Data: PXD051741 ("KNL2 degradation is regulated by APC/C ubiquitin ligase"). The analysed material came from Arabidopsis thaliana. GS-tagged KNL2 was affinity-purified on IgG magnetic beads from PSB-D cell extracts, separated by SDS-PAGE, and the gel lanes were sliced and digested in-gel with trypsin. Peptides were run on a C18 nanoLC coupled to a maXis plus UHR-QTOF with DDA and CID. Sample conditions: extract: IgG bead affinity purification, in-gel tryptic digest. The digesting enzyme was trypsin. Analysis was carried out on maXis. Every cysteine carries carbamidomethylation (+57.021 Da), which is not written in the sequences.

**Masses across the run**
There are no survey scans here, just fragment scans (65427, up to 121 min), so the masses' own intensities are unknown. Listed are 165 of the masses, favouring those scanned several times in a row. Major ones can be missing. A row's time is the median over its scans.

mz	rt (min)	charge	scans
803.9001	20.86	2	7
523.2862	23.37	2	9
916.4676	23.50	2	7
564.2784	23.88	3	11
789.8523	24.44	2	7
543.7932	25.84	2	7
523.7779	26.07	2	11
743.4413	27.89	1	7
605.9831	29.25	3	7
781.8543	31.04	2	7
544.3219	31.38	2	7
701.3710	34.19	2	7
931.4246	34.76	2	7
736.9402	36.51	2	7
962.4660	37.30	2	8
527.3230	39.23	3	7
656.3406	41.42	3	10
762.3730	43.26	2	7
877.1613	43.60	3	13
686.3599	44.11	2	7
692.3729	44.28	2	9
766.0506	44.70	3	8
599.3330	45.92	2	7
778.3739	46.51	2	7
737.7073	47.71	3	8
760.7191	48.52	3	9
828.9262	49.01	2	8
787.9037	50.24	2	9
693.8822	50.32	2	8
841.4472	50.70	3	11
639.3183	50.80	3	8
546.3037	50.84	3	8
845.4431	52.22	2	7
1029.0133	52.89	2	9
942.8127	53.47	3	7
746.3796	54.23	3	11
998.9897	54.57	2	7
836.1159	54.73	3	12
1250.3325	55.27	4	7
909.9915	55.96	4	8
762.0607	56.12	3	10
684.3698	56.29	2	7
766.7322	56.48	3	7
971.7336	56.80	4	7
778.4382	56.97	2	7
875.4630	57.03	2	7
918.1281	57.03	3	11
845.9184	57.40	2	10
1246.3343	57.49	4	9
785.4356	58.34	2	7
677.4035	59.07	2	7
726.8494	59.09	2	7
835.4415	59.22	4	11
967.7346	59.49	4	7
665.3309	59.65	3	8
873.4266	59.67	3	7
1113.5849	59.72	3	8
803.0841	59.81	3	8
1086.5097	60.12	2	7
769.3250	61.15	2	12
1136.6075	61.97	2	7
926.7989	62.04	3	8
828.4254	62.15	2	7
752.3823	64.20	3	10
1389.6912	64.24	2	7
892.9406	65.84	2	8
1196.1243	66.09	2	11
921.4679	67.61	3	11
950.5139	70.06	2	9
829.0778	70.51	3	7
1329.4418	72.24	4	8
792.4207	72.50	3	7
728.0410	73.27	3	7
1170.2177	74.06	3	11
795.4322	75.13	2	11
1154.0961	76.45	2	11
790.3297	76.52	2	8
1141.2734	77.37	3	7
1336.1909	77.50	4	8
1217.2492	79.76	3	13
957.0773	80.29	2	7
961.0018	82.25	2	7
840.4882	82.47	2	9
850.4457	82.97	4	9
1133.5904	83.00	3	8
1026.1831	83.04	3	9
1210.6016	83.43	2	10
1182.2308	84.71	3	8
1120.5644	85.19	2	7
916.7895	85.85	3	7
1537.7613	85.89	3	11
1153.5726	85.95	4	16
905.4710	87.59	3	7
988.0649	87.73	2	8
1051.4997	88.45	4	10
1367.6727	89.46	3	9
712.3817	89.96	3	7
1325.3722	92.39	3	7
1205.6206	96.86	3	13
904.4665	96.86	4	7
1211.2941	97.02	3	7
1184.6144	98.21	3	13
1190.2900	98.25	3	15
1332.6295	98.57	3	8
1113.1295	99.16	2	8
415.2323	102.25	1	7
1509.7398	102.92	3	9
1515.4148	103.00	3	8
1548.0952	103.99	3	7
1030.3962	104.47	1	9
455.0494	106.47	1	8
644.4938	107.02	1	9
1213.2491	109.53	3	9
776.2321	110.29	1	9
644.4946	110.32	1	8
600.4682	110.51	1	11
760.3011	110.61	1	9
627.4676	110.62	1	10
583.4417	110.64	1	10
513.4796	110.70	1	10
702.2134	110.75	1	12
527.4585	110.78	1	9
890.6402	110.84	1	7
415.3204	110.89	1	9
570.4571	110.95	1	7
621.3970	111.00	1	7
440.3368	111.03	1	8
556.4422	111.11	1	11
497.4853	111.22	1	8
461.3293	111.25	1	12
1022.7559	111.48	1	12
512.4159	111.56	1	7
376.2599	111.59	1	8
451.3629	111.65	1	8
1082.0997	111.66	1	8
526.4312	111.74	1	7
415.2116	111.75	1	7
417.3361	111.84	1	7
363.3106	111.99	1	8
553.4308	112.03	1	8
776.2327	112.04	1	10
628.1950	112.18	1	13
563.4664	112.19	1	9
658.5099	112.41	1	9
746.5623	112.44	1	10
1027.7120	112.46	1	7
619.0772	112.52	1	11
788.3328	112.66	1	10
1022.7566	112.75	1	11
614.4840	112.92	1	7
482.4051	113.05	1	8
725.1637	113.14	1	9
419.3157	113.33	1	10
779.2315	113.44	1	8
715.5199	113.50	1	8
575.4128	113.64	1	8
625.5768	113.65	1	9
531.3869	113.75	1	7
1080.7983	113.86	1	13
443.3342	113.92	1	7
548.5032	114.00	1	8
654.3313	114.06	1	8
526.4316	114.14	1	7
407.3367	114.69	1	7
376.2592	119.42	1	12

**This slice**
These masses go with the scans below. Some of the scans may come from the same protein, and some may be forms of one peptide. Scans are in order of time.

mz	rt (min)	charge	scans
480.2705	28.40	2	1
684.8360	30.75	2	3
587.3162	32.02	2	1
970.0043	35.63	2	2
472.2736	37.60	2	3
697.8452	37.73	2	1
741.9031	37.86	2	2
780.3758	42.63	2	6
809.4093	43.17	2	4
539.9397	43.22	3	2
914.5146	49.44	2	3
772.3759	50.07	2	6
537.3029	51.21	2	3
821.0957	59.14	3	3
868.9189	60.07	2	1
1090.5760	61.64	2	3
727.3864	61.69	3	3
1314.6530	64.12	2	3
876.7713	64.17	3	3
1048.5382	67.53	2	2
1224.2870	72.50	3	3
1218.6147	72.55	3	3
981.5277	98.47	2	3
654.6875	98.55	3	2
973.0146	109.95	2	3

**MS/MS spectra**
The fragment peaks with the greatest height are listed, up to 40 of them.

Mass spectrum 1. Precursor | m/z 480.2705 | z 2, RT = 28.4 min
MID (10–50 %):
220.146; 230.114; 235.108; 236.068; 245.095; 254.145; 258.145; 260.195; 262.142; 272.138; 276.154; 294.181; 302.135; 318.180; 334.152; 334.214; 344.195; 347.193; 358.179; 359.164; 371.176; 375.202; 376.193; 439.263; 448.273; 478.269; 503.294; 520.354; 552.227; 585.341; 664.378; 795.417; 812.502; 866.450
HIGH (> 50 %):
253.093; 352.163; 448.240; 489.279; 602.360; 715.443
Best hit: M(+15.99)PLLISNR, 0.99
Peak identities: y3 (376.193) | y4 (489.279) | y5 (602.360) | y6 (715.443) | y7 (812.502) | b2 (245.095) | b3 (358.179) | y2-NH3 (272.138) | y3-NH3 (359.164) | y5-NH3 (585.341) | b3-CH4SO (294.181) | precursor-CH4SO++ (448.273)

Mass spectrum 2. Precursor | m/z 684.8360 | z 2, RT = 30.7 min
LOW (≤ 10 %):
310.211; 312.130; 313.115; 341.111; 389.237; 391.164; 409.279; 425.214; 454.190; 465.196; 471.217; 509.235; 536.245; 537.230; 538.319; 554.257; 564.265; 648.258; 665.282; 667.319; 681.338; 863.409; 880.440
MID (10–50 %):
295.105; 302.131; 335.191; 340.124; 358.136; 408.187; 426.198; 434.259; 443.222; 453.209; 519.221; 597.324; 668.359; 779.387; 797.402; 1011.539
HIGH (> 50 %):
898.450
Best hit: EGGNITEAYVSTK, 0.99
Peak identities: y3 (335.191) | y4 (434.259) | y5 (597.324) | y6 (668.359) | y7 (797.402) | y8 (898.450) | y9 (1011.539) | b4 (358.136) | b5 (471.217) | y7-H2O (779.387) | y8-H2O (880.440) | b4-H2O (340.124) | b4-NH3 (341.111) | b5-H2O (453.209) | b5-NH3 (454.190) | b6-H2O (554.257) | a5 (443.222) | int. TEAY (465.196)

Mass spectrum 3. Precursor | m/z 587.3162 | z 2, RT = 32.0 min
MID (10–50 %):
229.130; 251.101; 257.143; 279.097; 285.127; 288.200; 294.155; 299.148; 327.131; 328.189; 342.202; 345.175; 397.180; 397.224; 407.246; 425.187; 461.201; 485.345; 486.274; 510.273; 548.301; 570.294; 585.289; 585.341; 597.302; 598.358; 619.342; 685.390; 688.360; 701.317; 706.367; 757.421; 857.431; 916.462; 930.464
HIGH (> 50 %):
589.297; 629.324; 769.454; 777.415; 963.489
Best hit: PLWASASNTVK, 0.99
Peak identities: y5 (548.301) | y6 (619.342) | y7 (706.367) | y8 (777.415) | y9 (963.489) | b3 (397.224) | y7-H2O (688.360) | y7-NH3++ (345.175)

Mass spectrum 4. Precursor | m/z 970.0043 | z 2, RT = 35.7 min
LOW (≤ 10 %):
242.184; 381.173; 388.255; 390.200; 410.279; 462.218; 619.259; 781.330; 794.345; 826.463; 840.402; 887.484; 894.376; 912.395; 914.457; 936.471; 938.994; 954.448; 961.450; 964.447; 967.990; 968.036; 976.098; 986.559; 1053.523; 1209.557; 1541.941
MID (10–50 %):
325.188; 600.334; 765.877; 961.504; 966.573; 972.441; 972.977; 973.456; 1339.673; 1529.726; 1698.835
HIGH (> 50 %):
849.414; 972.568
Best hit: IKPAPDSEDVSSLPLNEK, 0.90
Peak identities: y3 (390.200) | y5 (600.334) | y8 (887.484) | y9 (986.559) | y14 (1529.726) | y16++ (849.414) | b2 (242.184) | b4 (410.279) | b13 (1339.673) | y16-H2O++ (840.402) | b12-NH3 (1209.557) | precursor-NH3++ (961.504) | int. PLN (325.188)

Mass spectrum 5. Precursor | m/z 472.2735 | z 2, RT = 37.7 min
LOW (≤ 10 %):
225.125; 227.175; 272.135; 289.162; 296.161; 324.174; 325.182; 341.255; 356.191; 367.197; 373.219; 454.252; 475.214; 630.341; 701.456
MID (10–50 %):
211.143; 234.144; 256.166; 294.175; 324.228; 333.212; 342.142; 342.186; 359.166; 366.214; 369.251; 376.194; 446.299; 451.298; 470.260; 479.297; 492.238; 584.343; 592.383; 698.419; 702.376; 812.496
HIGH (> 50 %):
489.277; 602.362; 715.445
Compared with scan 1, the neutral mass is about 15.99 Da lighter. Recurring here: that scan's y3, y4, y5, y6 and y7. Shifted by that mass: scan 1's b3 to 342.186.
Best hit: MPLLISNR, 0.99
Peak identities: y2 (289.162) | y3 (376.194) | y4 (489.277) | y5 (602.362) | y6 (715.445) | y7 (812.496) | b3 (342.186) | y2-NH3 (272.135) | y3-NH3 (359.166) | y6-NH3 (698.419) | b3-H2O (324.174) | int. PL (211.143) | int. LL (227.175) | int. PLL (324.228)

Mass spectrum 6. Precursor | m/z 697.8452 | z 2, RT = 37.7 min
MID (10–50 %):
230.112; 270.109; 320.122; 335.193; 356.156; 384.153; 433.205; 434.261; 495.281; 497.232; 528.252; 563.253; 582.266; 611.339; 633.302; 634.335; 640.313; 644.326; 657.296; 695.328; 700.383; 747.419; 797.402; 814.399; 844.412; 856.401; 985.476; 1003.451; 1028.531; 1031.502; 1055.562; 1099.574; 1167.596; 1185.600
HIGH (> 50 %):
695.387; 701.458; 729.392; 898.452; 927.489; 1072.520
Compared with scan 2, this peptide measures about 26.02 Da heavier. Shared peaks include that scan's y3, y4, y7 and y8. Moved by the same mass: that scan's b4 to 384.153, b5 to 497.232.
Best hit: (+26.02)-EGGNITEAYVSTK, 0.90
Peak identities: y3 (335.193) | y4 (434.261) | y7 (797.402) | y8 (898.452) | b3 (270.109) | b4 (384.153) | b5 (497.232) | a4 (356.156)

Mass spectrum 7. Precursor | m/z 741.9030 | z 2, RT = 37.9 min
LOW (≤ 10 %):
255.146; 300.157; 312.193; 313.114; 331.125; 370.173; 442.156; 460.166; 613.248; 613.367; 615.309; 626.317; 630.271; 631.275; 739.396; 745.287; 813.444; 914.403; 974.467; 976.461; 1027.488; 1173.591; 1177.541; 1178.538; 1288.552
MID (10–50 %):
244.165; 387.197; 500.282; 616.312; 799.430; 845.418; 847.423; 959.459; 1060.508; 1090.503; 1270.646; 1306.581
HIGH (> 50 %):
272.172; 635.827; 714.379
Best hit: LVPLTCGEQQLPK, 0.99
Peak identities: y2 (244.165) | y5 (613.367) | y7 (799.430) | y8 (959.459) | y9 (1060.508) | y10 (1173.591) | y11 (1270.646) | y11++ (635.827) | int. PLT (312.193)

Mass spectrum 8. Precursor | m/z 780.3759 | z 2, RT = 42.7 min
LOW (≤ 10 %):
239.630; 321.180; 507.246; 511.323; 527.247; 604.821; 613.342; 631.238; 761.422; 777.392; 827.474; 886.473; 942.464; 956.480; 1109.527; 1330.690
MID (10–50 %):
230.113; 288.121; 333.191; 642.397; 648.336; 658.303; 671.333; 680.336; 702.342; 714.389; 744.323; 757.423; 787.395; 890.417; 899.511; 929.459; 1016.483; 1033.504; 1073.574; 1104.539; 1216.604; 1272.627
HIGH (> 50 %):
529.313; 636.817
Best hit: AESPAAM(+15.99)EDLPVWK, 0.99
Peak identities: y2 (333.191) | y4 (529.313) | y5 (642.397) | y6 (757.423) | y7 (886.473) | y8 (1033.504) | y9 (1104.539) | y11 (1272.627) | y11++ (636.817) | y12++ (680.336) | b3 (288.121) | b6 (527.247) | y8-NH3 (1016.483) | y11-CH4SO++ (604.821) | y12-CH4SO++ (648.336) | y12-H2O++ (671.333) | int. PAAM(+15.99)ED (631.238)

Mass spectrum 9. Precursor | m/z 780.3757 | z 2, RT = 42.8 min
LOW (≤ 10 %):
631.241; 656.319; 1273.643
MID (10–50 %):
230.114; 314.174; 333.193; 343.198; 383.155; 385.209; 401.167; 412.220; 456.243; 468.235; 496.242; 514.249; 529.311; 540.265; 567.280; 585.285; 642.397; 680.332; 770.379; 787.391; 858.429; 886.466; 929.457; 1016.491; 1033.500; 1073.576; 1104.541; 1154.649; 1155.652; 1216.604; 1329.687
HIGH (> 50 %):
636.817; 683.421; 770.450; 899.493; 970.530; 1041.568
Same precursor as scan 8 and at about the same time. Shared peaks include scan 8's y2, y4, y5, y7, y8, y9, y11++ and y12++.
Best hit: AESPAAM(+15.99)EDLPVWK, 0.99
Peak identities: y2 (333.193) | y4 (529.311) | y5 (642.397) | y7 (886.466) | y8 (1033.500) | y9 (1104.541) | y11++ (636.817) | y12++ (680.332) | int. PAAM(+15.99)ED (631.241)

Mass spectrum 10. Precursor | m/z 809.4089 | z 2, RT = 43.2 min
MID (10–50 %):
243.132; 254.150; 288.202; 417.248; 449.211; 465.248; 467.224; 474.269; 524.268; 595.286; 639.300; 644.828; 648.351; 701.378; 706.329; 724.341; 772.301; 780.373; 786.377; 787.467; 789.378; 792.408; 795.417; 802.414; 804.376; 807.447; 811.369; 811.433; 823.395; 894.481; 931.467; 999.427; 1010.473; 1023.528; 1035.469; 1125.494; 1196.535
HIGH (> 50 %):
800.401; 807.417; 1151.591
Best hit: ESIHQEVFTLVCR, 0.99
Peak identities: y5 (648.351) | y6 (795.417) | y7 (894.481) | y8 (1023.528) | y9 (1151.591) | y10++ (644.828) | y11++ (701.378) | b4 (467.224) | b5 (595.286) | b7 (823.395) | b4-H2O (449.211) | precursor-H2O++ (800.401)

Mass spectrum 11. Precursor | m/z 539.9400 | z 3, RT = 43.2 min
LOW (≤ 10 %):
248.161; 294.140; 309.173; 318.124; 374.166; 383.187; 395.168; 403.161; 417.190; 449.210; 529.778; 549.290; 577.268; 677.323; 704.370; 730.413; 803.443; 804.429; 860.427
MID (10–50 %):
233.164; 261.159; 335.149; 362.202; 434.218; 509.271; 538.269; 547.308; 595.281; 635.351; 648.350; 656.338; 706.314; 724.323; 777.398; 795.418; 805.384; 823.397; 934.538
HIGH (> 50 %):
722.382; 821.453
Same neutral mass as scan 10, in a different charge state and at about the same time. Recurring here: scan 10's b5, b7, y5 and y6.
Best hit: ESIHQEVFTLVCR, 0.99
Peak identities: y2 (335.149) | y3 (434.218) | y4 (547.308) | y5 (648.350) | y6 (795.418) | b5 (595.281) | b6 (724.323) | b7 (823.397) | y2-NH3 (318.124) | y3-NH3 (417.190) | y6-H2O (777.398) | b4-H2O (449.210) | b5-H2O (577.268) | b6-H2O (706.314) | b7-H2O (805.384) | int. HQE (395.168)

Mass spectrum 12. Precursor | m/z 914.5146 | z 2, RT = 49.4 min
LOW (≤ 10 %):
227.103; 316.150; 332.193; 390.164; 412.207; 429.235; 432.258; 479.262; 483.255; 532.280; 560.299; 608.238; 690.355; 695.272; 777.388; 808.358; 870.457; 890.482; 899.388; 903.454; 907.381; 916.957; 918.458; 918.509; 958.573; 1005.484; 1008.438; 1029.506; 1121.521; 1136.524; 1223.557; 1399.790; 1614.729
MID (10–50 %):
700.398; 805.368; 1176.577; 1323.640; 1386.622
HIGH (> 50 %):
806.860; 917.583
Best hit: VESLPTKDPVLAVFGQK, 0.90
Peak identities: y3 (332.193) | y4 (479.262) | y9 (958.573) | y13 (1399.790) | y13++ (700.398) | b3 (316.150) | b4 (429.235) | b8 (870.457)
Likely also present: LVPEYSMSLDEEGISR (2+, m/z 912.94): y4 (432.258) | y7 (805.368) | y8 (918.458) | y9 (1005.484) | y10 (1136.524) | y11 (1223.557) | y12 (1386.622)

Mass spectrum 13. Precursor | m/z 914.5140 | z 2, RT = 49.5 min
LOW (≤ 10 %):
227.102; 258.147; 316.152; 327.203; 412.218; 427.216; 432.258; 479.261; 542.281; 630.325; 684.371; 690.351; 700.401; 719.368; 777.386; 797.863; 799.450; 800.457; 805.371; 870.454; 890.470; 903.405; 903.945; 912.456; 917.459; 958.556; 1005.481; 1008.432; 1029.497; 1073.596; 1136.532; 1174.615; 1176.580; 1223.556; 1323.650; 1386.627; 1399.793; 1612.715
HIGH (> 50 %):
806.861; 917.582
Same precursor as scan 12 and at about the same time. Recurring here: that scan's b3, b8, y4, y13 and y13++.
Best hit: VESLPTKDPVLAVFGQK, 0.90
Peak identities: y4 (479.261) | y10 (1073.596) | y13 (1399.793) | y13++ (700.401) | y15++ (800.457) | b3 (316.152) | b8 (870.454) | y2-NH3 (258.147) | b8-NH3++ (427.216)
Likely also present: LVPEYSMSLDEEGISR (2+, m/z 912.94): y4 (432.258) | y7 (805.371) | y9 (1005.481) | y11 (1223.556) | y12 (1386.627) | y14 (1612.715)

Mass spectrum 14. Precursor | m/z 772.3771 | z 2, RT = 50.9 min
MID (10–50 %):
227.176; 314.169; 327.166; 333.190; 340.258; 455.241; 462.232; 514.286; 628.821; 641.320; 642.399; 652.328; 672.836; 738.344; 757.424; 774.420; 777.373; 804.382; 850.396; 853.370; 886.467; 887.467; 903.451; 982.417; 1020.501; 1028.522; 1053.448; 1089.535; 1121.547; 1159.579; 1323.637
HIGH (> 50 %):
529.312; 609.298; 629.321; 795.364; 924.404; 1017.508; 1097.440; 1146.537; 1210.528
Against scan 9, the neutral mass is about 16.00 Da lighter. Shared peaks include that scan's y2, y4, y5 and y7. Moved by the same mass, divided by the ion's charge: that scan's y8 to 1017.508, y11++ to 628.821.
Best hit: AESPAAMEDLPVWK, 0.99
Peak identities: y2 (333.190) | y4 (529.312) | y5 (642.399) | y6 (757.424) | y7 (886.467) | y8 (1017.508) | y10 (1159.579) | y11++ (628.821)

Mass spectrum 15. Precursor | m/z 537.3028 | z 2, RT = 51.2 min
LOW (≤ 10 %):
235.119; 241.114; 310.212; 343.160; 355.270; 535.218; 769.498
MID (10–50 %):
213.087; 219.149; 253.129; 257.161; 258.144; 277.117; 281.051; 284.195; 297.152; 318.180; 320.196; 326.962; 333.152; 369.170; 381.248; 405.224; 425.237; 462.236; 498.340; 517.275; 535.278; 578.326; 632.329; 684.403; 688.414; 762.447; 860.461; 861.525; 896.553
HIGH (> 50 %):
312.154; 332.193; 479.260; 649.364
Best hit: DPVLAVFGQK, 0.99
Peak identities: y3 (332.193) | y4 (479.260) | y5 (578.326) | y6 (649.364) | y7 (762.447) | y8 (861.525) | b2 (213.087) | b3 (312.154) | b4 (425.237) | y2-H2O (257.161) | y2-NH3 (258.144) | y4-NH3 (462.236) | int. VLA (284.195) | int. PVL (310.212) | int. AVF (318.180) | int. FGQ (333.152) | int. PVLA (381.248)

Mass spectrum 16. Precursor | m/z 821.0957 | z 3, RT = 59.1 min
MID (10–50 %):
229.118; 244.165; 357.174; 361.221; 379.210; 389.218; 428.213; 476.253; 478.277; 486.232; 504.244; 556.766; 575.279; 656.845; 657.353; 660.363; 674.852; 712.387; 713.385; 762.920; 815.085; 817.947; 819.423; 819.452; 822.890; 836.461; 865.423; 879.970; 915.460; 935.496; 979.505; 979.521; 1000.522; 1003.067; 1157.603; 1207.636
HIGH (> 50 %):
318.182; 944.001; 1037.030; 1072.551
Best hit: FGLADAQSFVLSGSHSNTVSVLPK, 0.90
Peak identities: y2 (244.165) | y13++ (656.845) | y14++ (713.385) | y15++ (762.920) | y16++ (836.461) | y17++ (879.970) | y18++ (944.001) | y19++ (979.521) | y20++ (1037.030) | y21++ (1072.551) | y23++ (1157.603) | b3 (318.182) | b4 (389.218) | b5 (504.244) | b6 (575.279) | y12-H2O (1207.636) | y18-NH3++ (935.496) | b5-H2O (486.232) | a4 (361.221) | a5 (476.253) | precursor-H2O+++ (815.085) | int. GLAD (357.174)

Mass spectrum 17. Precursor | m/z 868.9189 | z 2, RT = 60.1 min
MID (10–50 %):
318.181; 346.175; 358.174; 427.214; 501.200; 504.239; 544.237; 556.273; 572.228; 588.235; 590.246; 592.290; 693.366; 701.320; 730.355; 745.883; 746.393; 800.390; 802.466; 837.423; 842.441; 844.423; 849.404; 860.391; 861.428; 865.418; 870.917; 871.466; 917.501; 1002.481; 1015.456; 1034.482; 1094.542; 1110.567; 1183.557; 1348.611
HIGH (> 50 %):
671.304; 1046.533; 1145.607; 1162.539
Best hit: FGLADAQSFVLSGSHSN, 0.99
Peak identities: y5 (501.200) | y6 (588.235) | y7 (701.320) | y8 (800.390) | y10 (1034.482) | y11 (1162.539) | y13 (1348.611) | b3 (318.181) | b5 (504.239) | precursor-NH3++ (860.391)

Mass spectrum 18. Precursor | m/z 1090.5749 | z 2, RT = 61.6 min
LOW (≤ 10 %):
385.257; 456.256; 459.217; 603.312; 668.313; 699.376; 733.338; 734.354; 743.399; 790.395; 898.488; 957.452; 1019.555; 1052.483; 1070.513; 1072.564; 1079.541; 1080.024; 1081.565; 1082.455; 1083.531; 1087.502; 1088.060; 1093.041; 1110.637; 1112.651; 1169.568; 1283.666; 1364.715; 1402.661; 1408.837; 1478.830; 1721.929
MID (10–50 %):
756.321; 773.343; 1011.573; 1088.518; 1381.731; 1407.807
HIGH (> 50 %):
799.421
Best hit: SGSQVENAPSLVLVPNNWLR, 0.90
Peak identities: y6 (799.421) | y7 (898.488) | y8 (1011.573) | y9 (1110.637) | y12 (1407.807) | y13 (1478.830) | y15 (1721.929) | b5 (459.217) | b8 (773.343) | b11 (1070.513) | b12 (1169.568) | b14 (1381.731) | b8-NH3 (756.321) | b14-NH3 (1364.715) | precursor-H2O++ (1081.565)

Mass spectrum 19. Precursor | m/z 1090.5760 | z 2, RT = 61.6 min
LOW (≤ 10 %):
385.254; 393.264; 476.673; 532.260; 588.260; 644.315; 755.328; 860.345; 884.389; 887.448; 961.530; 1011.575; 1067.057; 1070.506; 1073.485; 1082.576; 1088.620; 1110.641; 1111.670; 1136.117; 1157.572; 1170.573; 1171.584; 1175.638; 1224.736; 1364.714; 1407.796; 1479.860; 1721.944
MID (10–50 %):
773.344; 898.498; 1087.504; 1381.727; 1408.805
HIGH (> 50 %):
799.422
The same precursor as scan 18 and at about the same time. Recurring here: that scan's b11, b14, y6, y7, y8, y9, y12 and y15.
Best hit: SGSQVENAPSLVLVPNNWLR, 0.90
Peak identities: y6 (799.422) | y7 (898.498) | y8 (1011.575) | y9 (1110.641) | y12 (1407.796) | y15 (1721.944) | b6 (588.260) | b8 (773.344) | b11 (1070.506) | b14 (1381.727) | b8-H2O (755.328) | b14-NH3 (1364.714)

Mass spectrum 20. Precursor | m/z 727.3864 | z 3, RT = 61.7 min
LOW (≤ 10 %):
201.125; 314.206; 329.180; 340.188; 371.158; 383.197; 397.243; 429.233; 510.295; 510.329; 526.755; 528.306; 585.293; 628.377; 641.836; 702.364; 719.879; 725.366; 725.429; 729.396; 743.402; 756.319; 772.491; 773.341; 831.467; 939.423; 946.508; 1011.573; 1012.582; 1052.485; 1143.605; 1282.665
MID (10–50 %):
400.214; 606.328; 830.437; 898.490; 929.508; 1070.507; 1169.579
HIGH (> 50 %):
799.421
Same neutral mass as scan 19, at another charge and at about the same time. Shared peaks include scan 19's b8, b11, y6, y7 and y8.
Best hit: SGSQVENAPSLVLVPNNWLR, 0.90
Peak identities: y5 (702.364) | y6 (799.421) | y6++ (400.214) | y7 (898.490) | y8 (1011.573) | b8 (773.341) | b11 (1070.507) | b12 (1169.579) | b13 (1282.665) | b8-NH3 (756.319) | b10-H2O (939.423) | int. SL (201.125) | int. PSLV (397.243) | int. PSLVL (510.329) | y8 13C (1012.582)

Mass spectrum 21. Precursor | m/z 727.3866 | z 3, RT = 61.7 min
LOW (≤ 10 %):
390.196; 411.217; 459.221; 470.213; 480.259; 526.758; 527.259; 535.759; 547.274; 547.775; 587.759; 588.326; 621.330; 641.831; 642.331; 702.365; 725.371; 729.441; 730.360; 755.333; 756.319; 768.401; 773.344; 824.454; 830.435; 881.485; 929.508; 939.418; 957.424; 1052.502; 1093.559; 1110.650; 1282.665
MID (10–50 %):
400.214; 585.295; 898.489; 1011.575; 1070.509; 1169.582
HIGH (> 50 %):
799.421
The same neutral mass as scan 19, at another charge and at about the same time. The peaks in common include that scan's b8, b11, y6, y7, y8 and y9.
Best hit: SGSQVENAPSLVLVPNNWLR, 0.90
Peak identities: y4 (588.326) | y5 (702.365) | y6 (799.421) | y6++ (400.214) | y7 (898.489) | y8 (1011.575) | y9 (1110.650) | b5 (459.221) | b8 (773.344) | b10 (957.424) | b11 (1070.509) | b12 (1169.582) | b13 (1282.665) | b8-H2O (755.333) | b8-NH3 (756.319) | b10-H2O (939.418) | b11-H2O (1052.502)

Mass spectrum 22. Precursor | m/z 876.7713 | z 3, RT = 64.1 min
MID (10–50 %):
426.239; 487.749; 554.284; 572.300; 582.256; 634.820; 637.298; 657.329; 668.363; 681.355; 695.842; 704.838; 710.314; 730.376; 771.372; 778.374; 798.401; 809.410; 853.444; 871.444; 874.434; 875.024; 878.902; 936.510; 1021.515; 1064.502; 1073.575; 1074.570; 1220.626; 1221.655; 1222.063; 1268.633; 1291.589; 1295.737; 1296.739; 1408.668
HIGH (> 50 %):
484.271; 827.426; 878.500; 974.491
Best hit: YAAEFQPSAVASSVFVFPSAPQAEK, 0.90
Peak identities: y5 (572.300) | y7 (730.376) | y8 (827.426) | y9 (974.491) | y9++ (487.749) | y10 (1073.575) | y11 (1220.626) | b5 (582.256) | b6 (710.314) | b10 (1064.502) | b14 (1408.668) | y5-H2O (554.284) | y8-H2O (809.410) | b13-H2O (1291.589) | y10 13C (1074.570)

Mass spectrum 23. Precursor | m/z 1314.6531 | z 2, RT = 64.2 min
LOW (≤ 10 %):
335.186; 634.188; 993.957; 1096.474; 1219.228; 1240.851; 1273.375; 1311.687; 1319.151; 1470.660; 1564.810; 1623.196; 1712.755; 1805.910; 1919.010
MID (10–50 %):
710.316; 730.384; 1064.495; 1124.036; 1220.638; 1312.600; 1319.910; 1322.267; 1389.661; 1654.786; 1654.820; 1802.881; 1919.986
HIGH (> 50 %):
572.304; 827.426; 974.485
The same neutral mass as scan 22, in a different charge state and at about the same time. Recurring here: that scan's b6, b10, y5, y7, y8, y9 and y11.
Best hit: YAAEFQPSAVASSVFVFPSAPQAEK, 0.90
Peak identities: y5 (572.304) | y7 (730.384) | y8 (827.426) | y9 (974.485) | y11 (1220.638) | y15 (1564.810) | y19 (1919.010) | b6 (710.316) | b10 (1064.495) | b16 (1654.820)

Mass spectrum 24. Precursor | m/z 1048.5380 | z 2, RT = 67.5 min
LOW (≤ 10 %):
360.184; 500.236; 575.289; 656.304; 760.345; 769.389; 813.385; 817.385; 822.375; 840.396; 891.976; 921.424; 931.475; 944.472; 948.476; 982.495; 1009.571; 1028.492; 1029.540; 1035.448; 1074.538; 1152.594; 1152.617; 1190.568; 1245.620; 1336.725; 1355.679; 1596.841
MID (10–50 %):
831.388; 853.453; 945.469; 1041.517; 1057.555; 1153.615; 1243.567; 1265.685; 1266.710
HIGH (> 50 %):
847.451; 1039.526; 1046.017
Best hit: SLDSPPYAILGEPFTYAVR, 0.99
Peak identities: y7 (853.453) | y8 (982.495) | y9 (1039.526) | y10 (1152.594) | y11 (1265.685) | y12 (1336.725) | y14 (1596.841) | y15++ (847.451) | y17++ (948.476) | b5 (500.236) | b7 (760.345) | b8 (831.388) | b9 (944.472) | b10 (1057.555) | b8-H2O (813.385)

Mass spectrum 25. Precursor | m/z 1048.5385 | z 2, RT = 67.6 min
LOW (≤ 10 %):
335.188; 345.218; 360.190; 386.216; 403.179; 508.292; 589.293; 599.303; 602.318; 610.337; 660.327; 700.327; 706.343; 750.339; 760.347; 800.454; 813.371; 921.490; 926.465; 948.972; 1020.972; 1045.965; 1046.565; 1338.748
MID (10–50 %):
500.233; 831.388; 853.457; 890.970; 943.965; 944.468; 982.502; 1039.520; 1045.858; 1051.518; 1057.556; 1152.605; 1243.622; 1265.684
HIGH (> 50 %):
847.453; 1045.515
Same precursor as scan 24 and at about the same time. The peaks in common include that scan's b9, b10, y7, y8, y9, y10, y11 and y15++.
Best hit: SLDSPPYAILGEPFTYAVR, 0.99
Peak identities: y3 (345.218) | y4 (508.292) | y7 (853.457) | y8 (982.502) | y9 (1039.520) | y10 (1152.605) | y11 (1265.684) | y15++ (847.453) | y16++ (890.970) | b4 (403.179) | b5 (500.233) | b7 (760.347) | b8 (831.388) | b9 (944.468) | b10 (1057.556) | b12 (1243.622) | b8-H2O (813.371) | b9-H2O (926.465)

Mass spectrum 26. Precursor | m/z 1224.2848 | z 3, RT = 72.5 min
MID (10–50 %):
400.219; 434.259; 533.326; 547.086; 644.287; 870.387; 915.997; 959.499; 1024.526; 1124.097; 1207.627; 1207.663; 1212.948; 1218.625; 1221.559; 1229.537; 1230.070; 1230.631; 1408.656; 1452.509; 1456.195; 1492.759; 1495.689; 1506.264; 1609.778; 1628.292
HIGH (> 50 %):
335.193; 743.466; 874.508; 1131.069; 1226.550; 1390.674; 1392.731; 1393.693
Best hit: ATQVDEPEPQVDVSLGASGP(+15.99)ALVGEDFAMPIVVTSK picked at isotope +1, 0.65; ATQVDEPEP(+15.99)QVDVSLGASGPALVGEDFAMPIVVTSK picked at isotope +1, 0.20; something else, 0.15
The fragments leave the site open.
Peak identities under the best match: y3 (335.193) | y4 (434.259) | y5 (533.326) | y7 (743.466) | y8 (874.508) | y11 (1207.627) | y13 (1393.693) | y14 (1492.759) | b4 (400.219) | b6 (644.287) | b8 (870.387) | b13 (1408.656) | b14 (1495.689) | b13-H2O (1390.674)

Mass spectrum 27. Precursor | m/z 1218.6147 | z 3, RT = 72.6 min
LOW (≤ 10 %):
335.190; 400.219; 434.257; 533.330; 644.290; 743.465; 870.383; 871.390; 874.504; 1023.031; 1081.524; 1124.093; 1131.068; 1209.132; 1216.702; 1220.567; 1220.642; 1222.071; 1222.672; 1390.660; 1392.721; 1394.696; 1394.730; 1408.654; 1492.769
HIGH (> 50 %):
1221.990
Best hit: ATQVDEPEPQVDVSLGASGPALVGEDFAMPIVVTSK, 0.90
Peak identities: y3 (335.190) | y4 (434.257) | y5 (533.330) | y7 (743.465) | y8 (874.504) | y14 (1492.769) | y28++ (1392.721) | b4 (400.219) | b6 (644.290) | b8 (870.383) | b13 (1408.654) | b13-H2O (1390.660)

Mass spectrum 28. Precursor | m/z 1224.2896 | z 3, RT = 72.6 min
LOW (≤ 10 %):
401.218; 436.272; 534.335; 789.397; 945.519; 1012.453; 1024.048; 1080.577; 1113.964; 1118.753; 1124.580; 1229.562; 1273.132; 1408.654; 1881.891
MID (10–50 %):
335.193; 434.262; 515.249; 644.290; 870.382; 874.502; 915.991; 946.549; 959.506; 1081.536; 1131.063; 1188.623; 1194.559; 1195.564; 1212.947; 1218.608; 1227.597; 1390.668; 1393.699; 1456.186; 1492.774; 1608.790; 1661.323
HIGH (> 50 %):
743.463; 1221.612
Best hit: ATQVDEPEPQVDVSLGASGP(+15.99)ALVGEDFAMPIVVTSK picked at isotope +1, 0.60; ATQVDEPEP(+15.99)QVDVSLGASGPALVGEDFAMPIVVTSK picked at isotope +1, 0.30; something else, 0.10
The fragments leave the site open.
Peak identities under the best match: y3 (335.193) | y4 (434.262) | y7 (743.463) | y8 (874.502) | y13 (1393.699) | y14 (1492.774) | b5 (515.249) | b6 (644.290) | b8 (870.382) | b11 (1194.559) | b13 (1408.654) | b15 (1608.790) | b13-H2O (1390.668) | b11 13C (1195.564)

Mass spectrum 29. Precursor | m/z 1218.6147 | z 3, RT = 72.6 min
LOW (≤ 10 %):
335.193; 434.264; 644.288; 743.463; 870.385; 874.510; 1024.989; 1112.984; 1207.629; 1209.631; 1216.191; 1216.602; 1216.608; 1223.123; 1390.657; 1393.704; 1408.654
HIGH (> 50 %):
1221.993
The same precursor as scan 27 and at about the same time. Shared peaks include that scan's b6, b8, b13, y3, y4, y7 and y8.
Best hit: ATQVDEPEPQVDVSLGASGPALVGEDFAMPIVVTSK, 0.90
Peak identities: y3 (335.193) | y4 (434.264) | y7 (743.463) | y8 (874.510) | y11 (1207.629) | y13 (1393.704) | b6 (644.288) | b8 (870.385) | b13 (1408.654) | b13-H2O (1390.657)

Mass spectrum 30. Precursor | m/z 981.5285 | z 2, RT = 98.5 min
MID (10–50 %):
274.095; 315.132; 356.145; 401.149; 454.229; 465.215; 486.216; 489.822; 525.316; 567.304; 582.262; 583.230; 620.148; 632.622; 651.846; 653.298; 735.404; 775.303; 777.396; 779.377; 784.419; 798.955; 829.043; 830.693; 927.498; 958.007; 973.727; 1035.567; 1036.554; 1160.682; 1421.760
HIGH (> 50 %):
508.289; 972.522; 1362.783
Best hit: QEGWVTLLWEVLGYLR, 0.90
Peak identities: y4 (508.289) | y8 (1035.567) | y11 (1362.783) | b3 (315.132) | b8 (927.498) | precursor-H2O++ (972.522)

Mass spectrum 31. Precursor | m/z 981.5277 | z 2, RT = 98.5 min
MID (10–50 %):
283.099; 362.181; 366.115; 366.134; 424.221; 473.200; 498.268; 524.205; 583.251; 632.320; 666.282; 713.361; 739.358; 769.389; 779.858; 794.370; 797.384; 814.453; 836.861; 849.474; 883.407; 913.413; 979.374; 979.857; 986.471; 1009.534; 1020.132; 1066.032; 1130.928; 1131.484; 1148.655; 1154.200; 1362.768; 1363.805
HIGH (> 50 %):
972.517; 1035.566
Best hit: QEGWVTLLWEVLGYLR, 0.90
Peak identities: y7 (849.474) | y8 (1035.566) | y9 (1148.655) | y11 (1362.768) | b5-NH3 (583.251) | b7-NH3 (797.384) | precursor-H2O++ (972.517)

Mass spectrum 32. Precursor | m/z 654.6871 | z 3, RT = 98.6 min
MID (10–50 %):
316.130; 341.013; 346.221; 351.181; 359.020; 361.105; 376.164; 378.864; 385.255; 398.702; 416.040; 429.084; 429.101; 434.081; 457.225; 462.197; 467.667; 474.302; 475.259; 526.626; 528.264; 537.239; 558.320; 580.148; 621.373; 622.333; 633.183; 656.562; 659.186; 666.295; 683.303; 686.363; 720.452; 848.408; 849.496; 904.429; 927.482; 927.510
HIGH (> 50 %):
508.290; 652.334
Best hit: QEGWVTLLWEVLGYLR, 0.90
Peak identities: y4 (508.290) | y5 (621.373) | y6 (720.452) | y7 (849.496) | b8 (927.482) | b6-H2O (683.303)

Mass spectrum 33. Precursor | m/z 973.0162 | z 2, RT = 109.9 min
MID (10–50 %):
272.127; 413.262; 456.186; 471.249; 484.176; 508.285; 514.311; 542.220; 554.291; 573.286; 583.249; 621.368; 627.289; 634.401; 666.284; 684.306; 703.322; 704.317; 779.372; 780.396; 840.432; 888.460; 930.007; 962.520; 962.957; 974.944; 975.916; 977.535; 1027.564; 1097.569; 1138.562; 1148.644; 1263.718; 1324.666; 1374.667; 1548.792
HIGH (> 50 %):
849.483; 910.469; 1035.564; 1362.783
Against scan 32, this peptide measures about 17.02 Da lighter. Recurring here: that scan's y4, y5 and y7. Moved by the same mass: that scan's b8 to 910.469.
Best hit: (-17.03)-QEGWVTLLWEVLGYLR, 0.99
Peak identities: y4 (508.285) | y5 (621.368) | y7 (849.483) | y8 (1035.564) | y9 (1148.644) | y11 (1362.783) | b4 (484.176) | b5 (583.249) | b6 (684.306) | b8 (910.469) | b11 (1324.666) | b6-H2O (666.284) | b7-H2O (779.372) | a4 (456.186)

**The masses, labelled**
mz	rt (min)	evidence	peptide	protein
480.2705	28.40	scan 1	M(+15.99)PLLISNR	Trafficking protein particle complex subunit 11 domain-containing protein (A0A5S9YHP2)
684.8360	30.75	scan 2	EGGNITEAYVSTK	Trafficking protein particle complex subunit 11 domain-containing protein (A0A5S9YHP2)
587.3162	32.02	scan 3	PLWASASNTVK	Trafficking protein particle complex subunit 11 domain-containing protein (A0A5S9YHP2)
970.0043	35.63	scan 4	IKPAPDSEDVSSLPLNEK	Trafficking protein particle complex subunit 11 domain-containing protein (A0A5S9YHP2)
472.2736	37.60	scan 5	MPLLISNR	Trafficking protein particle complex subunit 11 domain-containing protein (A0A5S9YHP2)
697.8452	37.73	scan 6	(+26.02)-EGGNITEAYVSTK	Trafficking protein particle complex subunit 11 domain-containing protein (A0A5S9YHP2)
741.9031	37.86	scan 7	LVPLTCGEQQLPK	Trafficking protein particle complex subunit 11 domain-containing protein (A0A5S9YHP2)
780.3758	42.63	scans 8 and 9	AESPAAM(+15.99)EDLPVWK	Trafficking protein particle complex subunit 11 domain-containing protein (A0A5S9YHP2)
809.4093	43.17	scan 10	ESIHQEVFTLVCR	Trafficking protein particle complex subunit 11 domain-containing protein (A0A5S9YHP2)
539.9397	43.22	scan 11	ESIHQEVFTLVCR	Trafficking protein particle complex subunit 11 domain-containing protein (A0A5S9YHP2)
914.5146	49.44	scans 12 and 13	VESLPTKDPVLAVFGQK	Trafficking protein particle complex subunit 11 domain-containing protein (A0A5S9YHP2)
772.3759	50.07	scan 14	AESPAAMEDLPVWK	Trafficking protein particle complex subunit 11 domain-containing protein (A0A5S9YHP2)
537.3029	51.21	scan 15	DPVLAVFGQK	Trafficking protein particle complex subunit 11 domain-containing protein (A0A5S9YHP2)
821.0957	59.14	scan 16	FGLADAQSFVLSGSHSNTVSVLPK	Trafficking protein particle complex subunit 11 domain-containing protein (A0A5S9YHP2)
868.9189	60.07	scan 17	FGLADAQSFVLSGSHSN	Trafficking protein particle complex subunit 11 domain-containing protein (A0A5S9YHP2)
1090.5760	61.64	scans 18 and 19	SGSQVENAPSLVLVPNNWLR	Trafficking protein particle complex subunit 11 domain-containing protein (A0A5S9YHP2)
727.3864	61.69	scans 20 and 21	SGSQVENAPSLVLVPNNWLR	Trafficking protein particle complex subunit 11 domain-containing protein (A0A5S9YHP2)
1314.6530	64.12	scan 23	YAAEFQPSAVASSVFVFPSAPQAEK	Trafficking protein particle complex subunit 11 domain-containing protein (A0A5S9YHP2)
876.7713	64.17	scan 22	YAAEFQPSAVASSVFVFPSAPQAEK	Trafficking protein particle complex subunit 11 domain-containing protein (A0A5S9YHP2)
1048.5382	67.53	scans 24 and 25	SLDSPPYAILGEPFTYAVR	Trafficking protein particle complex subunit 11 domain-containing protein (A0A5S9YHP2)
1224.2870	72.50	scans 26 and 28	ATQVDEPEPQVDVSLGASGP(+15.99)ALVGEDFAMPIVVTSK picked at isotope +1 (site uncertain)	Trafficking protein particle complex subunit 11 domain-containing protein (A0A5S9YHP2)
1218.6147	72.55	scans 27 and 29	ATQVDEPEPQVDVSLGASGPALVGEDFAMPIVVTSK	Trafficking protein particle complex subunit 11 domain-containing protein (A0A5S9YHP2)
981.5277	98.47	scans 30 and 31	QEGWVTLLWEVLGYLR	Trafficking protein particle complex subunit 11 domain-containing protein (A0A5S9YHP2)
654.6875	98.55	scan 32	QEGWVTLLWEVLGYLR	Trafficking protein particle complex subunit 11 domain-containing protein (A0A5S9YHP2)
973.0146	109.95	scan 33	(-17.03)-QEGWVTLLWEVLGYLR	Trafficking protein particle complex subunit 11 domain-containing protein (A0A5S9YHP2)

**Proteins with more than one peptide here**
- Scans 1, 2, 3, 4, 5, 6, 7, 8, 9, 10, 11, 12, 13, 14, 15, 16, 17, 18, 19, 20, 21, 22, 23, 24, 25, 26, 27, 28, 29, 30, 31, 32 and 33: 16 peptides of Trafficking protein particle complex subunit 11 domain-containing protein (C24_LOCUS26751, A0A5S9YHP2). These scans cover residues 503-518, 568-580, 670-700, 732-745, 750-802, 927-934, 949-966, 1049-1061, 1077-1095, 1108-1131, 1140-1152 and 1160-1184 of its 1190 residues.